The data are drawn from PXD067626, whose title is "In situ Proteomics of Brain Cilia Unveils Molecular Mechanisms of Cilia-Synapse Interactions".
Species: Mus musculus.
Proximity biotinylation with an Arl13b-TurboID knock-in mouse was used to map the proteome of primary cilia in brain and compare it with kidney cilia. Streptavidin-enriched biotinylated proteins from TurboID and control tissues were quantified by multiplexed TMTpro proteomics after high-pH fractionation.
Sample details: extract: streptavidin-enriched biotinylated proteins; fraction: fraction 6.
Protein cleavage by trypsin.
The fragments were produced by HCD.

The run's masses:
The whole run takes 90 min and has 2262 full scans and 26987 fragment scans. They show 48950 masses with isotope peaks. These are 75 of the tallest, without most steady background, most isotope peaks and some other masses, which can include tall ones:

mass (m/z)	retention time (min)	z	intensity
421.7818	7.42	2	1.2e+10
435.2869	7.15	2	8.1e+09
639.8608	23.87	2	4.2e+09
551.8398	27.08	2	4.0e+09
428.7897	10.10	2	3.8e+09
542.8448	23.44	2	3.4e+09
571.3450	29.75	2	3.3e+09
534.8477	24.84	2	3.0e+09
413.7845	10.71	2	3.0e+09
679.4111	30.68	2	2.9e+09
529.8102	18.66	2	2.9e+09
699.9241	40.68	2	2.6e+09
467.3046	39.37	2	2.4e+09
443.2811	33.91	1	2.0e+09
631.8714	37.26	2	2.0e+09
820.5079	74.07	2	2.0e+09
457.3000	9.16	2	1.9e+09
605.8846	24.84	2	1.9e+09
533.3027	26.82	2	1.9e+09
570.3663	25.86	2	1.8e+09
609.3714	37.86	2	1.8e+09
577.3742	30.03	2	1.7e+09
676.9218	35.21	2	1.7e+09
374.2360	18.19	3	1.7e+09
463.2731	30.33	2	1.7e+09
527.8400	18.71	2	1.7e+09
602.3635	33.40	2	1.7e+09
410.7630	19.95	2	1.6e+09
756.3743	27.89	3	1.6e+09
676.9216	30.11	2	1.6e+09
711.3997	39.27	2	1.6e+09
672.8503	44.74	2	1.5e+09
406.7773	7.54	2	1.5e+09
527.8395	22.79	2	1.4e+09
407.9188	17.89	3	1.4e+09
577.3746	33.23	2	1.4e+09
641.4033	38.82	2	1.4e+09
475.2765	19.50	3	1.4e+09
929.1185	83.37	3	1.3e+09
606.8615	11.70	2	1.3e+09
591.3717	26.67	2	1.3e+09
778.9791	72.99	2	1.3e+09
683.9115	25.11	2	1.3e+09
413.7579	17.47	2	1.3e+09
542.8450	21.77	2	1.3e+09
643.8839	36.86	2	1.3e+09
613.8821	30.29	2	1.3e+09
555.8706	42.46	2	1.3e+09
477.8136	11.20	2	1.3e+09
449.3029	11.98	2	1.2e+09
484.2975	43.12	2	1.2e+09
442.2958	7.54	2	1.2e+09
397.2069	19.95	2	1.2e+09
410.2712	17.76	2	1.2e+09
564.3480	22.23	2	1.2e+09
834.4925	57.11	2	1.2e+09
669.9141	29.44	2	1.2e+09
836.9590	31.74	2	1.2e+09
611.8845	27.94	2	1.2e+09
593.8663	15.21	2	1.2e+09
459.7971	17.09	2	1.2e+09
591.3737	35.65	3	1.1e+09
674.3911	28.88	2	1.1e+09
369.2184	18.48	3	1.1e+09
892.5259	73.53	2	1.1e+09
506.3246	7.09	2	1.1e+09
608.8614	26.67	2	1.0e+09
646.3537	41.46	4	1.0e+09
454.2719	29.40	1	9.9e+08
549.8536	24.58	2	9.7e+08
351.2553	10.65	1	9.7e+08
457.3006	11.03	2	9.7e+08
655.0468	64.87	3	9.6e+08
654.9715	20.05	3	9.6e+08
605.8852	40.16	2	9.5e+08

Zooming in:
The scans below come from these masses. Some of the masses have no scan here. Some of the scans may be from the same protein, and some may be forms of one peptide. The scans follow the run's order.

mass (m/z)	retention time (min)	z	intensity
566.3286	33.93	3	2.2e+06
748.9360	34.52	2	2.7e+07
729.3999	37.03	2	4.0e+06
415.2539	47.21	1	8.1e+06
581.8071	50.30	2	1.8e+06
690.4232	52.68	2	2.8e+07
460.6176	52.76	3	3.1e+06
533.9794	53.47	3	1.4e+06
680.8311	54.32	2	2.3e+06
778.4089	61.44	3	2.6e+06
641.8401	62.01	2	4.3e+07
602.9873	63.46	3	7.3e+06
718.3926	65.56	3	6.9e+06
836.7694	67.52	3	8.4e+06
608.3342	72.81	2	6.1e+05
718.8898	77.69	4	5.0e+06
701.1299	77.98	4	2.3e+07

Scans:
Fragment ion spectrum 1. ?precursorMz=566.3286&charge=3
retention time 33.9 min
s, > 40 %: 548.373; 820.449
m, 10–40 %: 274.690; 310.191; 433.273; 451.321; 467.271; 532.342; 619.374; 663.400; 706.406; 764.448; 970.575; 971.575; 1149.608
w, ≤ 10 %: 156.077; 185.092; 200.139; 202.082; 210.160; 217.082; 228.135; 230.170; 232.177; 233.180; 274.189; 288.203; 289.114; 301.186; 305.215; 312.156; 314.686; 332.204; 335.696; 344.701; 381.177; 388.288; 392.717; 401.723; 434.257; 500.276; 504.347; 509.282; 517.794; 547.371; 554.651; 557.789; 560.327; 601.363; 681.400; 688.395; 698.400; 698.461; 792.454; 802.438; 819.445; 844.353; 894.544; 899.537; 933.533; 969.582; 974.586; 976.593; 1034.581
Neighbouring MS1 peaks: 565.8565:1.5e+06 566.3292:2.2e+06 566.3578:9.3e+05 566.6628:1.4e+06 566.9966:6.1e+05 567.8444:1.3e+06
Assignments: [(451.321, "y1"), (548.373, "y2"), (274.690, "y2++"), (663.400, "y3"), (332.204, "y3++"), (764.448, "y4"), (433.273, "b1"), (532.342, "b2"), (619.374, "b3"), (706.406, "b4"), (820.449, "b5"), (933.533, "b6"), (1034.581, "b7"), (1149.608, "b8"), (601.363, "b3-H2O"), (688.395, "b4-H2O"), (802.438, "b5-H2O"), (504.347, "a2"), (792.454, "a5"), (560.327, "p-H2O+++"), (200.139, "int(NL-CO)"), (202.082, "int(SN)"), (217.082, "int(TD)"), (228.135, "int(NL)"), (289.114, "int(SSN)"), (305.215, "whole tag")]
Sequence: [+304.2071]-QVSSNLTDPK[+304.2071]
Est. probability: 0.99

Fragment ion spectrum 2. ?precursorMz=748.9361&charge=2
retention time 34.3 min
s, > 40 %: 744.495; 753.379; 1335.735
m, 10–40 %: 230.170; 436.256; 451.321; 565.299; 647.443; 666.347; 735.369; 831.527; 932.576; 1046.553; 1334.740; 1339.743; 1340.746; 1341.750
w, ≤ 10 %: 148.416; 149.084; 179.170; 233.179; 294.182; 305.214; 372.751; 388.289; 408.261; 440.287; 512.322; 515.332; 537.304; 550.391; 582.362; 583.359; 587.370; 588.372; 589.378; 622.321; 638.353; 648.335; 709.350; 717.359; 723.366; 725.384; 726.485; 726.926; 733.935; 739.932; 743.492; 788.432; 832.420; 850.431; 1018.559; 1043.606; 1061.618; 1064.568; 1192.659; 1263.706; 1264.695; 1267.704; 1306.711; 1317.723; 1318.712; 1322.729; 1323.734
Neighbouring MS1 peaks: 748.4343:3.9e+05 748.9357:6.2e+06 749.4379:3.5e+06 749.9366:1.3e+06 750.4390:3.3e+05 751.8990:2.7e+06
Assignments: [(451.321, "y1"), (550.391, "y2"), (647.443, "y3"), (744.495, "y4"), (372.751, "y4++"), (831.527, "y5"), (932.576, "y6"), (1061.618, "y7"), (436.256, "b1"), (565.299, "b2"), (666.347, "b3"), (753.379, "b4"), (850.431, "b5"), (1046.553, "b7"), (726.485, "y4-H2O"), (1043.606, "y7-H2O"), (648.335, "b3-H2O"), (735.369, "b4-H2O"), (832.420, "b5-H2O"), (408.261, "a1"), (537.304, "a2"), (638.353, "a3"), (725.384, "a4"), (1018.559, "a7"), (739.932, "p-H2O++"), (294.182, "int(PPV)"), (305.214, "whole tag")]
Sequence: [+304.2071]-METSPPVK[+304.2071]
Est. probability: 0.99

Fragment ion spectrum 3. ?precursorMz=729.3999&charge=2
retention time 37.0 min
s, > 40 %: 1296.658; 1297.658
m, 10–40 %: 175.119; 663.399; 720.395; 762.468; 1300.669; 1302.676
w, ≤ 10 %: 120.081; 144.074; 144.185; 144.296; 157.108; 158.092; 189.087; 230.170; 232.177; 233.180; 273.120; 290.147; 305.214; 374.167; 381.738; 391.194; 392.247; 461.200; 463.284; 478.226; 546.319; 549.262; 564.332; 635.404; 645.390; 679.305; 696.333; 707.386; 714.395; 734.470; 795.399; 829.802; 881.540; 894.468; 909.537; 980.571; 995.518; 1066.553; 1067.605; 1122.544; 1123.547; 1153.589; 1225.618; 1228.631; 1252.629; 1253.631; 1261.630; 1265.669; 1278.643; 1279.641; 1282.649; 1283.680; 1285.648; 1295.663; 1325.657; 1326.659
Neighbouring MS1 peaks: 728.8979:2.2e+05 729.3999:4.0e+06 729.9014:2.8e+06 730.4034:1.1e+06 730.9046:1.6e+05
Assignments: [(175.119, "y1"), (290.147, "y2"), (391.194, "y3"), (478.226, "y4"), (549.262, "y5"), (696.333, "y6"), (795.399, "y7"), (894.468, "y8"), (995.518, "y9"), (1066.553, "y10"), (392.247, "b1"), (463.284, "b2"), (564.332, "b3"), (663.399, "b4"), (762.468, "b5"), (909.537, "b6"), (980.571, "b7"), (1067.605, "b8"), (1283.680, "b10"), (157.108, "y1-H2O"), (158.092, "y1-NH3"), (273.120, "y2-NH3"), (374.167, "y3-NH3"), (461.200, "y4-NH3"), (679.305, "y6-NH3"), (546.319, "b3-H2O"), (645.390, "b4-H2O"), (1265.669, "b10-H2O"), (635.404, "a4"), (734.470, "a5"), (881.540, "a6"), (720.395, "p-H2O++"), (120.081, "F immonium"), (305.214, "whole tag")]
Sequence: [+304.2071]-SATVVFASTDR
Est. probability: 0.99

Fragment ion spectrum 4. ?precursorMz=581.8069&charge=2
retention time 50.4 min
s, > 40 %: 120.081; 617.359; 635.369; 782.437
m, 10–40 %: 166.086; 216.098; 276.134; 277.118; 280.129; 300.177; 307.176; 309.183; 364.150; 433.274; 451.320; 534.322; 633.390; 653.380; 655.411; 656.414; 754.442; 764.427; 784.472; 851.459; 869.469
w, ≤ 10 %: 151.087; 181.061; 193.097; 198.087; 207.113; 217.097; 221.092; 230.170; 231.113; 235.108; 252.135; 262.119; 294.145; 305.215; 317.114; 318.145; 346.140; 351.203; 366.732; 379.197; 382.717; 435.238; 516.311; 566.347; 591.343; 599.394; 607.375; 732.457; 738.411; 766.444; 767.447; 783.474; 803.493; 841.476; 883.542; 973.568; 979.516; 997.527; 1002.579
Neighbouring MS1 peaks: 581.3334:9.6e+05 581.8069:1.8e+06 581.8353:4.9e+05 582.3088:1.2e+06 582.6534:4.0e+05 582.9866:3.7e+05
Assignments: [(166.086, "y1"), (294.145, "y2"), (433.274, "b1"), (534.322, "b2"), (635.369, "b3"), (782.437, "b4"), (869.469, "b5"), (997.527, "b6"), (276.134, "y2-H2O"), (277.118, "y2-NH3"), (364.150, "y3-NH3"), (516.311, "b2-H2O"), (617.359, "b3-H2O"), (764.427, "b4-H2O"), (851.459, "b5-H2O"), (979.516, "b6-H2O"), (607.375, "a3"), (754.442, "a4"), (841.476, "a5"), (198.087, "int(SQ-H2O)"), (207.113, "int(FS-CO)"), (216.098, "int(SQ)"), (217.097, "int(FS-H2O)"), (235.108, "int(FS)"), (120.081, "F immonium"), (305.215, "whole tag")]
Sequence: [+304.2071]-QTTFSQF
Est. probability: 0.99

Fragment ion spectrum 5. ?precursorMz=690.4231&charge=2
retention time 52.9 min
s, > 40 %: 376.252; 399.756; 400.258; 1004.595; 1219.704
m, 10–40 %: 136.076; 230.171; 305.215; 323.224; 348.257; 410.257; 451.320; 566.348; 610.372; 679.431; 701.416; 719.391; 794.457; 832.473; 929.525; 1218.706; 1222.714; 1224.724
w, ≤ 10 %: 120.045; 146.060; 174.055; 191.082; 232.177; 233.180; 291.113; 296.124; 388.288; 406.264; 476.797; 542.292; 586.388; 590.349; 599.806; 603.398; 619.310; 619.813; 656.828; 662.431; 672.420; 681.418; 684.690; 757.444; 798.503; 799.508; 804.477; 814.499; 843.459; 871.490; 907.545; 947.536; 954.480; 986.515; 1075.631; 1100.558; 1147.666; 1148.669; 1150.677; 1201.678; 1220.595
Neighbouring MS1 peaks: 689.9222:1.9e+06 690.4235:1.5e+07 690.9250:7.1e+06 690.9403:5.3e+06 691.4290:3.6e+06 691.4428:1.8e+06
Assignments: [(451.320, "y1"), (566.348, "y2"), (679.431, "y3"), (794.457, "y4"), (907.545, "y5"), (1004.595, "y6"), (376.252, "b1"), (586.388, "b3"), (701.416, "b4"), (814.499, "b5"), (929.525, "b6"), (348.257, "a1"), (681.418, "p-H2O++"), (305.215, "whole tag")]
Sequence: [+304.2071]-APLDLDK[+304.2071]
Est. probability: 0.99

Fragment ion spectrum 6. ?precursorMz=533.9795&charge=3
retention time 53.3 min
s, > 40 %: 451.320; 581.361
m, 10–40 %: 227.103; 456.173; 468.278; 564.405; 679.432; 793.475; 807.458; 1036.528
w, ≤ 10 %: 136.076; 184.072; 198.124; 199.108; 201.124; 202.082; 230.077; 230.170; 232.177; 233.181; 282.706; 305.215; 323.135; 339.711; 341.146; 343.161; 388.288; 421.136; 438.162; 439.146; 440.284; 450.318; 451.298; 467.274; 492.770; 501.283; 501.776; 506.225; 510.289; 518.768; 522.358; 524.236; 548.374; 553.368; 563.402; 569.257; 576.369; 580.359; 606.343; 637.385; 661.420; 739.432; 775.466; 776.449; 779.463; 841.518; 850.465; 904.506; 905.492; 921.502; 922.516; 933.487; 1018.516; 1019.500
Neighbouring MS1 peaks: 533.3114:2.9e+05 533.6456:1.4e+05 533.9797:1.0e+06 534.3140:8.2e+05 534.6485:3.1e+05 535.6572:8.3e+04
Assignments: [(451.320, "y1"), (564.405, "y2"), (282.706, "y2++"), (679.432, "y3"), (793.475, "y4"), (922.516, "y5"), (510.289, "y6++"), (468.278, "b1"), (581.361, "b2"), (807.458, "b4"), (921.502, "b5"), (1036.528, "b6"), (661.420, "y3-H2O"), (775.466, "y4-H2O"), (776.449, "y4-NH3"), (904.506, "y5-H2O"), (905.492, "y5-NH3"), (501.283, "y6-H2O++"), (501.776, "y6-NH3++"), (1018.516, "b6-H2O"), (1019.500, "b6-NH3"), (440.284, "a1"), (553.368, "a2"), (779.463, "a4"), (199.108, "int(PE-CO)"), (202.082, "int(ND-CO)"), (227.103, "int(PE)"), (230.077, "int(ND)"), (323.135, "int(PEN-H2O)"), (341.146, "int(PEN)"), (343.161, "int(NDL)"), (456.173, "int(PEND)"), (569.257, "int(PENDL)"), (136.076, "Y immonium"), (305.215, "whole tag")]
Sequence: [+304.2071]-YLPENDLK[+304.2071]
Est. probability: 0.99

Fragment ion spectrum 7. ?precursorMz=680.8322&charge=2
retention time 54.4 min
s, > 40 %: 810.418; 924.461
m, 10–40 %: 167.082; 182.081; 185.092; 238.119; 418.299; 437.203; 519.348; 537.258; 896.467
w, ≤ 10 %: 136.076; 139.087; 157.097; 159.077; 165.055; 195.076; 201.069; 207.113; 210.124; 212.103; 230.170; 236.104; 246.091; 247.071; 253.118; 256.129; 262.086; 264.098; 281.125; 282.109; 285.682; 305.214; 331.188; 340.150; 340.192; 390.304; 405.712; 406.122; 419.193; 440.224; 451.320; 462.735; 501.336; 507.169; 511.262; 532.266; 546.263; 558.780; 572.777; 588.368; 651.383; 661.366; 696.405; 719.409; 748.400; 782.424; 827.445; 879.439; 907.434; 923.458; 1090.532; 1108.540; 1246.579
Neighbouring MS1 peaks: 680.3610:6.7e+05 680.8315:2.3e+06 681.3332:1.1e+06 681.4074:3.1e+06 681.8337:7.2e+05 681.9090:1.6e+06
Assignments: [(182.081, "y1"), (253.118, "y2"), (340.150, "y3"), (437.203, "y4"), (418.299, "b1"), (519.348, "b2"), (810.418, "b4"), (924.461, "b5"), (1108.540, "b7"), (419.193, "y4-H2O"), (501.336, "b2-H2O"), (661.366, "b3-H2O"), (907.434, "b5-NH3"), (1090.532, "b7-H2O"), (390.304, "a1"), (651.383, "a3"), (782.424, "a4"), (896.467, "a5"), (157.097, "int(PS-CO)"), (159.077, "int(SA)"), (167.082, "int(PS-H2O)"), (185.092, "int(PS)"), (212.103, "int(NP)"), (238.119, "int(PSA-H2O)"), (246.091, "int(MN)"), (256.129, "int(PSA)"), (262.086, "int(TC[+57.0215])"), (406.122, "int(C[+57.0215]MN)"), (507.169, "int(TC[+57.0215]MN)"), (136.076, "Y immonium"), (305.214, "whole tag")]
Sequence: [+304.2071]-ITC[+57.0215]MNPSAY
Est. probability: 0.99

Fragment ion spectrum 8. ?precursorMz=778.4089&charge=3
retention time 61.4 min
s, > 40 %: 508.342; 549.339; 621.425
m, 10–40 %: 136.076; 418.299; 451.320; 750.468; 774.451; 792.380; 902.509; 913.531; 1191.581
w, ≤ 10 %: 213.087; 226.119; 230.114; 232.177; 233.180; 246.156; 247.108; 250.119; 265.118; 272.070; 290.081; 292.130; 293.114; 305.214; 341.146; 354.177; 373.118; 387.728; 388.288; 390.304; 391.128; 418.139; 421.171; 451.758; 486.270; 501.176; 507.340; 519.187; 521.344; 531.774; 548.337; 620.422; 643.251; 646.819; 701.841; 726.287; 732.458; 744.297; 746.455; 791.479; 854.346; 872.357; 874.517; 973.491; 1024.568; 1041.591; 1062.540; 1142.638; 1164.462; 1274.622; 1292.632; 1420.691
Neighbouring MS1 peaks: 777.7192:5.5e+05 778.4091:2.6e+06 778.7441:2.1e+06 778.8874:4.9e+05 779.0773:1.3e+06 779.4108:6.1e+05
Assignments: [(451.320, "y1"), (508.342, "y2"), (621.425, "y3"), (750.468, "y4"), (913.531, "y5"), (1041.591, "y6"), (1142.638, "y7"), (418.299, "b1"), (549.339, "b2"), (774.451, "b4"), (902.509, "b5"), (1062.540, "b6"), (1191.581, "b7"), (1292.632, "b8"), (1420.691, "b9"), (732.458, "y4-H2O"), (1024.568, "y6-NH3"), (1274.622, "b8-H2O"), (390.304, "a1"), (521.344, "a2"), (746.455, "a4"), (874.517, "a5"), (226.119, "int(PQ)"), (230.114, "int(TQ)"), (265.118, "int(YE-CO)"), (272.070, "int(C[+57.0215]E-H2O)"), (290.081, "int(C[+57.0215]E)"), (292.130, "int(QY)"), (293.114, "int(YE)"), (354.177, "int(PQQ)"), (373.118, "int(C[+57.0215]ET-H2O)"), (391.128, "int(C[+57.0215]ET)"), (418.139, "int(QC[+57.0215]E)"), (421.171, "int(QYE)"), (519.187, "int(QC[+57.0215]ET)"), (643.251, "int(PQQC[+57.0215]E)"), (744.297, "int(PQQC[+57.0215]ET)"), (136.076, "Y immonium"), (305.214, "whole tag")]
Sequence: [+304.2071]-LMPQQC[+57.0215]ETQYELGK[+304.2071]
Est. probability: 0.99

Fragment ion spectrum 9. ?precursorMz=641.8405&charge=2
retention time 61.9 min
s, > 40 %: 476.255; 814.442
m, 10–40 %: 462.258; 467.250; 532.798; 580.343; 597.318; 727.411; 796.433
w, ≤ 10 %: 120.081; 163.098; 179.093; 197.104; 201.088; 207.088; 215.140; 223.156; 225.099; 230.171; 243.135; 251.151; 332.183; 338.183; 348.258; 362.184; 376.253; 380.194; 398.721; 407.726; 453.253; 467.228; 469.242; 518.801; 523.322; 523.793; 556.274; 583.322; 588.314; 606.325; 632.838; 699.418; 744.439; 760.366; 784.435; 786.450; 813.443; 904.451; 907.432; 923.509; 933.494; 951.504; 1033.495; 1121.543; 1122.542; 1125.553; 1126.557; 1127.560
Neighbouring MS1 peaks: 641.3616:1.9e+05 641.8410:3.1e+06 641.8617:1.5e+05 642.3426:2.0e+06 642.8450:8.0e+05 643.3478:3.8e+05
Assignments: [(332.183, "y3"), (469.242, "y4"), (556.274, "y5"), (760.366, "y7"), (907.432, "y8"), (376.253, "b1"), (523.322, "b2"), (580.343, "b3"), (727.411, "b4"), (814.442, "b5"), (951.504, "b6"), (476.255, "b6++"), (532.798, "b7++"), (597.318, "b8++"), (201.088, "y2-H2O"), (796.433, "b5-H2O"), (933.494, "b6-H2O"), (467.250, "b6-H2O++"), (523.793, "b7-H2O++"), (588.314, "b8-H2O++"), (348.258, "a1"), (699.418, "a4"), (786.450, "a5"), (923.509, "a6"), (632.838, "p-H2O++"), (197.104, "int(SH-CO)"), (207.088, "int(SH-H2O)"), (215.140, "int(LE-CO)"), (223.156, "int(HL-CO)"), (225.099, "int(SH)"), (243.135, "int(LE)"), (251.151, "int(HL)"), (338.183, "int(SHL)"), (362.184, "int(HLE-H2O)"), (380.194, "int(HLE)"), (467.228, "int(SHLE)"), (120.081, "F immonium")]
Sequence: [+304.2071]-AFGFSHLEA
Est. probability: 0.99

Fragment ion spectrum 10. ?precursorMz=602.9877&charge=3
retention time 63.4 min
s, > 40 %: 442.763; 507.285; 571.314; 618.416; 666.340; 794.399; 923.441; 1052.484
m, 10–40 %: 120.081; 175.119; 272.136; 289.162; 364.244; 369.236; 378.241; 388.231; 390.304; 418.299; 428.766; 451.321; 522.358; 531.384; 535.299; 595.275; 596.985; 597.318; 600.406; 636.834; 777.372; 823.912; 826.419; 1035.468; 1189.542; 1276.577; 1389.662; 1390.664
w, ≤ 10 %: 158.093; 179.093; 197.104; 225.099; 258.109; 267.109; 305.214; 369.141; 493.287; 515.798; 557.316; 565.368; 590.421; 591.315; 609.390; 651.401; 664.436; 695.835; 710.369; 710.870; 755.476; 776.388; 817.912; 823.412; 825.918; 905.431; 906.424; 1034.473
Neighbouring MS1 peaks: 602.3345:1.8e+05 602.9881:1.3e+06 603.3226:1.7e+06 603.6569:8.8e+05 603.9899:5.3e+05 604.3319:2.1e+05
Assignments: [(175.119, "y1"), (289.162, "y2"), (388.231, "y3"), (535.299, "y4"), (666.340, "y5"), (794.399, "y6"), (923.441, "y7"), (1052.484, "y8"), (1189.542, "y9"), (595.275, "y9++"), (1276.577, "y10"), (1389.662, "y11"), (418.299, "b1"), (531.384, "b2"), (618.416, "b3"), (755.476, "b4"), (378.241, "b4++"), (442.763, "b5++"), (507.285, "b6++"), (571.314, "b7++"), (636.834, "b8++"), (710.369, "b9++"), (158.093, "y1-NH3"), (272.136, "y2-NH3"), (777.372, "y6-NH3"), (905.431, "y7-H2O"), (906.424, "y7-NH3"), (1034.473, "y8-H2O"), (1035.468, "y8-NH3"), (600.406, "b3-H2O"), (369.236, "b4-H2O++"), (390.304, "a1"), (590.421, "a3"), (596.985, "p-H2O+++"), (597.318, "p-NH3+++"), (197.104, "int(SH-CO)"), (225.099, "int(SH)"), (258.109, "int(EQ)"), (267.109, "int(HE)"), (120.081, "F immonium"), (305.214, "whole tag"), (710.870, "b9++ iso1"), (1390.664, "y11 iso1")]
Sequence: [+304.2071]-ILSHEEQMFVNR
Est. probability: 0.99

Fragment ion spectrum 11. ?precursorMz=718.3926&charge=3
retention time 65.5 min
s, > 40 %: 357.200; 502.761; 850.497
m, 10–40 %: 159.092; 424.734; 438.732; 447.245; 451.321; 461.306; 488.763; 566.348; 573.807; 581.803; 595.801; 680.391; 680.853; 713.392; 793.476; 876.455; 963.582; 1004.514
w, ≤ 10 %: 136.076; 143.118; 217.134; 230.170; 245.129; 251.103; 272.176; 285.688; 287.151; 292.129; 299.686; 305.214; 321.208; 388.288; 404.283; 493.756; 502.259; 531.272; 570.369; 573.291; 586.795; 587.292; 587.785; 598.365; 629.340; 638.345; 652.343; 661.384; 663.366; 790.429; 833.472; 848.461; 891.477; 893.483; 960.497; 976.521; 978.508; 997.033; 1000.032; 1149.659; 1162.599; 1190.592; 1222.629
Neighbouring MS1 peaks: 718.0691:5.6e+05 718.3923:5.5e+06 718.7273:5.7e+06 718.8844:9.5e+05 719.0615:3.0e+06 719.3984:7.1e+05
Assignments: [(451.321, "y1"), (566.348, "y2"), (680.391, "y3"), (793.476, "y4"), (850.497, "y5"), (963.582, "y6"), (1149.659, "y7"), (404.283, "b1"), (461.306, "b2"), (598.365, "b3"), (299.686, "b3++"), (713.392, "b4"), (357.200, "b4++"), (876.455, "b5"), (438.732, "b5++"), (1004.514, "b6"), (502.761, "b6++"), (1190.592, "b7"), (595.801, "b7++"), (652.343, "b8++"), (680.853, "b9++"), (663.366, "y3-NH3"), (833.472, "y5-NH3"), (493.756, "b6-H2O++"), (586.795, "b7-H2O++"), (587.292, "b7-NH3++"), (570.369, "a3"), (848.461, "a5"), (976.521, "a6"), (1162.599, "a7"), (292.129, "int(YQ)"), (136.076, "Y immonium"), (159.092, "W immonium"), (305.214, "whole tag")]
Sequence: [+304.2071]-VGHDYQWIGLNDK[+304.2071]
Est. probability: 0.99

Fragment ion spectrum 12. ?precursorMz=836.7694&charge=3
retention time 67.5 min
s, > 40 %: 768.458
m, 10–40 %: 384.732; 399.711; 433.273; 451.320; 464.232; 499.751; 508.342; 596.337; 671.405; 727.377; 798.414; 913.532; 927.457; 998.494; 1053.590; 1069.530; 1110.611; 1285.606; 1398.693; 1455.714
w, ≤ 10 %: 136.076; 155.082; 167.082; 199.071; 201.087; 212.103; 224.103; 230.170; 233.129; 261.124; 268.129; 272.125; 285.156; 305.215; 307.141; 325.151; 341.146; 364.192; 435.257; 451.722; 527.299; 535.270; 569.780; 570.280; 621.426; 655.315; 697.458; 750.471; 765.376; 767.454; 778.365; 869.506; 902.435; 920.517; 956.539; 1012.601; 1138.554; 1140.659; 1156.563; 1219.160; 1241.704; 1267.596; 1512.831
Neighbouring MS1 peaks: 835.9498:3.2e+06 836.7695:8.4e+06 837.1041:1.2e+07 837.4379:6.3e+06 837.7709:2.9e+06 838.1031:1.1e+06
Assignments: [(451.320, "y1"), (508.342, "y2"), (671.405, "y3"), (768.458, "y4"), (384.732, "y4++"), (869.506, "y5"), (435.257, "y5++"), (956.539, "y6"), (1053.590, "y7"), (527.299, "y7++"), (1110.611, "y8"), (433.273, "b1"), (596.337, "b2"), (727.377, "b3"), (798.414, "b4"), (927.457, "b5"), (998.494, "b6"), (1069.530, "b7"), (1156.563, "b8"), (1285.606, "b9"), (1398.693, "b10"), (1455.714, "b11"), (1138.554, "b8-H2O"), (1267.596, "b9-H2O"), (155.082, "int(GP)"), (201.087, "int(AE)"), (233.129, "int(PY-CO)"), (261.124, "int(PY)"), (272.125, "int(AEA)"), (136.076, "Y immonium"), (305.215, "whole tag")]
Sequence: [+304.2071]-QYMAEAASELGPSTPYGK[+304.2071]
Est. probability: 0.99

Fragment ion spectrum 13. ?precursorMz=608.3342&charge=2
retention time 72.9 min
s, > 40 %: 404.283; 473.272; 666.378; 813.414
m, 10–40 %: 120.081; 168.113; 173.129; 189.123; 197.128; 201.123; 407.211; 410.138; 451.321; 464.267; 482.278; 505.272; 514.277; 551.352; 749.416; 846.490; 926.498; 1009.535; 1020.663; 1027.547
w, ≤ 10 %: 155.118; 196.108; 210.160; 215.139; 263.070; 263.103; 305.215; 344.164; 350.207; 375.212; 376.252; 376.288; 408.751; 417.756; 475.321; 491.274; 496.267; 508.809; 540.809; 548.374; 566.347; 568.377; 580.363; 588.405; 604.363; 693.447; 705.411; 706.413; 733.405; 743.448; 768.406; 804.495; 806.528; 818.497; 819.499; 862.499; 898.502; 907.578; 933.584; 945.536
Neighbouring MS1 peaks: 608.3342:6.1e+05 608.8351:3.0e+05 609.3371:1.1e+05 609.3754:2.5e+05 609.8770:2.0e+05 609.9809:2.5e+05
Assignments: [(189.123, "y2"), (404.283, "b1"), (551.352, "b2"), (666.378, "b3"), (813.414, "b4"), (926.498, "b5"), (1027.547, "b6"), (749.416, "b4-CH4SO"), (862.499, "b5-CH4SO"), (1009.535, "b6-H2O"), (376.288, "a1"), (898.502, "a5"), (410.138, "int(FDM[+15.9949])"), (120.081, "F immonium"), (305.215, "whole tag")]
Sequence: [+304.2071]-VFDM[+15.9949]LTVA
Est. probability: 0.99

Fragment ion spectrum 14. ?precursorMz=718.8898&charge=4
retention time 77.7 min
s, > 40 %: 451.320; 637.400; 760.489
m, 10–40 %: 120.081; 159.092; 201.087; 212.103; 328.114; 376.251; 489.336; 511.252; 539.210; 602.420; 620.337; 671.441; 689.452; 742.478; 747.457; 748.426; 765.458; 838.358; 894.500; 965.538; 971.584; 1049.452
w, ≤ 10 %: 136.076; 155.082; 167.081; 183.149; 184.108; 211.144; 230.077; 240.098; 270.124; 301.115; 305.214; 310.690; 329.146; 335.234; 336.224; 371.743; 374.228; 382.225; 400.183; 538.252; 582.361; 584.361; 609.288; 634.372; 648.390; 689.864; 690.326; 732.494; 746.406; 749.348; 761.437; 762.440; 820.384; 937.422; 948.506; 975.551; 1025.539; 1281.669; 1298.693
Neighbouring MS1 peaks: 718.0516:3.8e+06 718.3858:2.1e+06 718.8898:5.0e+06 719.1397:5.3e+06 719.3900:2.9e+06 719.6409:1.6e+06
Assignments: [(451.320, "y1"), (637.400, "y2"), (765.458, "y3"), (894.500, "y4"), (965.538, "y5"), (376.251, "b1"), (489.336, "b2"), (602.420, "b3"), (689.452, "b4"), (760.489, "b5"), (971.584, "b7"), (1298.693, "b10"), (310.690, "y2-NH3++"), (748.426, "y3-NH3"), (948.506, "y5-NH3"), (671.441, "b4-H2O"), (742.478, "b5-H2O"), (1281.669, "b10-NH3"), (732.494, "a5"), (183.149, "int(PL-CO)"), (184.108, "int(PN-CO)"), (201.087, "int(AE)"), (211.144, "int(PL)"), (212.103, "int(PN)"), (230.077, "int(ND)"), (301.115, "int(AND)"), (328.114, "int(PDD)"), (329.146, "int(NDV)"), (400.183, "int(ANDV)"), (511.252, "int(PLAND)"), (538.252, "int(PDDPL)"), (539.210, "int(PNPDD)"), (609.288, "int(PDDPLA)"), (159.092, "W immonium"), (305.214, "whole tag")]
Sequence: [+304.2071]-ALLSAPNPDDPLANDVAEQWK[+304.2071]
Est. probability: 0.99

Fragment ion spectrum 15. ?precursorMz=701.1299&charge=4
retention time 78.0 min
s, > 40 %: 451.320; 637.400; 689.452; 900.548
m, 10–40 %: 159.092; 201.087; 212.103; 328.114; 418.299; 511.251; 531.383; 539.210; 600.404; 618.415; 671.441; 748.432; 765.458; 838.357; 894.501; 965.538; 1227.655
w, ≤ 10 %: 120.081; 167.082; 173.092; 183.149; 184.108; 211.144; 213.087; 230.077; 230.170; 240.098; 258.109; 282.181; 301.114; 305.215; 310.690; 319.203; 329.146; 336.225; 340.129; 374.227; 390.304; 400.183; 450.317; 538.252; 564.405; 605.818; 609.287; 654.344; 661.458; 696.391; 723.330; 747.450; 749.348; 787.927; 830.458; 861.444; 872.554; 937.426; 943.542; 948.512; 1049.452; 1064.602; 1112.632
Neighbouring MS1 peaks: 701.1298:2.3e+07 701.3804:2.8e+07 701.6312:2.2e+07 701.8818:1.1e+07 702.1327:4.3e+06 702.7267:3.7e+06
Compared with scan 14, the neutral mass is about 71.04 Da lighter. The peaks in common include scan 14's y1, y2, y3, y4 and y5. Moved by the same mass: that scan's b2 to 418.299 (b1 here), b3 to 531.383 (b2 here), b4 to 618.415 (b3 here), b5 to 689.452 (b4 here), b7 to 900.548 (b6 here).
Assignments: [(451.320, "y1"), (637.400, "y2"), (319.203, "y2++"), (765.458, "y3"), (894.501, "y4"), (965.538, "y5"), (1064.602, "y6"), (787.927, "y11++"), (418.299, "b1"), (531.383, "b2"), (618.415, "b3"), (689.452, "b4"), (900.548, "b6"), (1112.632, "b8"), (1227.655, "b9"), (310.690, "y2-NH3++"), (747.450, "y3-H2O"), (748.432, "y3-NH3"), (948.512, "y5-NH3"), (600.404, "b3-H2O"), (671.441, "b4-H2O"), (390.304, "a1"), (661.458, "a4"), (872.554, "a6"), (173.092, "int(AE-CO)"), (183.149, "int(PL-CO)"), (184.108, "int(PN-CO)"), (201.087, "int(AE)"), (211.144, "int(PL)"), (212.103, "int(PN)"), (213.087, "int(PD)"), (230.077, "int(ND)"), (240.098, "int(EQ-H2O)"), (258.109, "int(EQ)"), (282.181, "int(PLA)"), (301.114, "int(AND)"), (328.114, "int(PDD)"), (329.146, "int(NDV)"), (400.183, "int(ANDV)"), (511.251, "int(PLAND)"), (538.252, "int(PDDPL)"), (539.210, "int(PNPDD)"), (609.287, "int(PDDPLA)"), (159.092, "W immonium"), (305.215, "whole tag")]
Sequence: [+304.2071]-LLSAPNPDDPLANDVAEQWK[+304.2071]
Est. probability: 0.99

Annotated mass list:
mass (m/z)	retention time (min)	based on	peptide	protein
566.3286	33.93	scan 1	[+304.2071]-QVSSNLTDPK[+304.2071]	Spg11
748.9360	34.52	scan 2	[+304.2071]-METSPPVK[+304.2071]	Vcan
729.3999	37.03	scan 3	[+304.2071]-SATVVFASTDR	Acads
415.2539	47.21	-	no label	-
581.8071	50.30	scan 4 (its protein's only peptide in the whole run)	[+304.2071]-QTTFSQF	Slitrk5 (rests on one peptide)
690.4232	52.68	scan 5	[+304.2071]-APLDLDK[+304.2071]	Ppp6c
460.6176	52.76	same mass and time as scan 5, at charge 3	[+304.2071]-APLDLDK[+304.2071]	Ppp6c
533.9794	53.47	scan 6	[+304.2071]-YLPENDLK[+304.2071]	Ppp6c
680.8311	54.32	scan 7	[+304.2071]-ITC[+57.0215]MNPSAY	Vcan
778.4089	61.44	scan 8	[+304.2071]-LMPQQC[+57.0215]ETQYELGK[+304.2071]	Spg11
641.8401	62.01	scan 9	[+304.2071]-AFGFSHLEA	Otub1
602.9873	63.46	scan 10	[+304.2071]-ILSHEEQMFVNR	Vcan
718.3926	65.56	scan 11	[+304.2071]-VGHDYQWIGLNDK[+304.2071]	Vcan
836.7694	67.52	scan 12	[+304.2071]-QYMAEAASELGPSTPYGK[+304.2071]	Sh3glb2
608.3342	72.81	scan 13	[+304.2071]-VFDM[+15.9949]LTVA	Ppp6c
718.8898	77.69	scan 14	[+304.2071]-ALLSAPNPDDPLANDVAEQWK[+304.2071]	Ube2n
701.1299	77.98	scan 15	[+304.2071]-LLSAPNPDDPLANDVAEQWK[+304.2071]	Ube2n

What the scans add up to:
- Scans 1 and 8: 2 peptides of Spatacsin (Spg11, Q3UHA3). These scans cover residues 1034-1043 and 1594-1607 of its 2430 residues.
- Scans 2, 7, 10 and 11: 4 peptides of Versican core protein (Vcan, Q62059). These scans cover residues 26-33, 3169-3193 and 3312-3320 of its 3357 residues.
- Scans 5, 6 and 13: 3 peptides of Serine/threonine-protein phosphatase 6 catalytic subunit (Ppp6c, Q9CQR6). These scans cover residues 2-8, 18-25 and 145-152 of its 305 residues.
- Scans 14 and 15: 2 peptides of Ubiquitin-conjugating enzyme E2 N (Ube2n, P61089). These scans cover residues 110-130 of its 152 residues.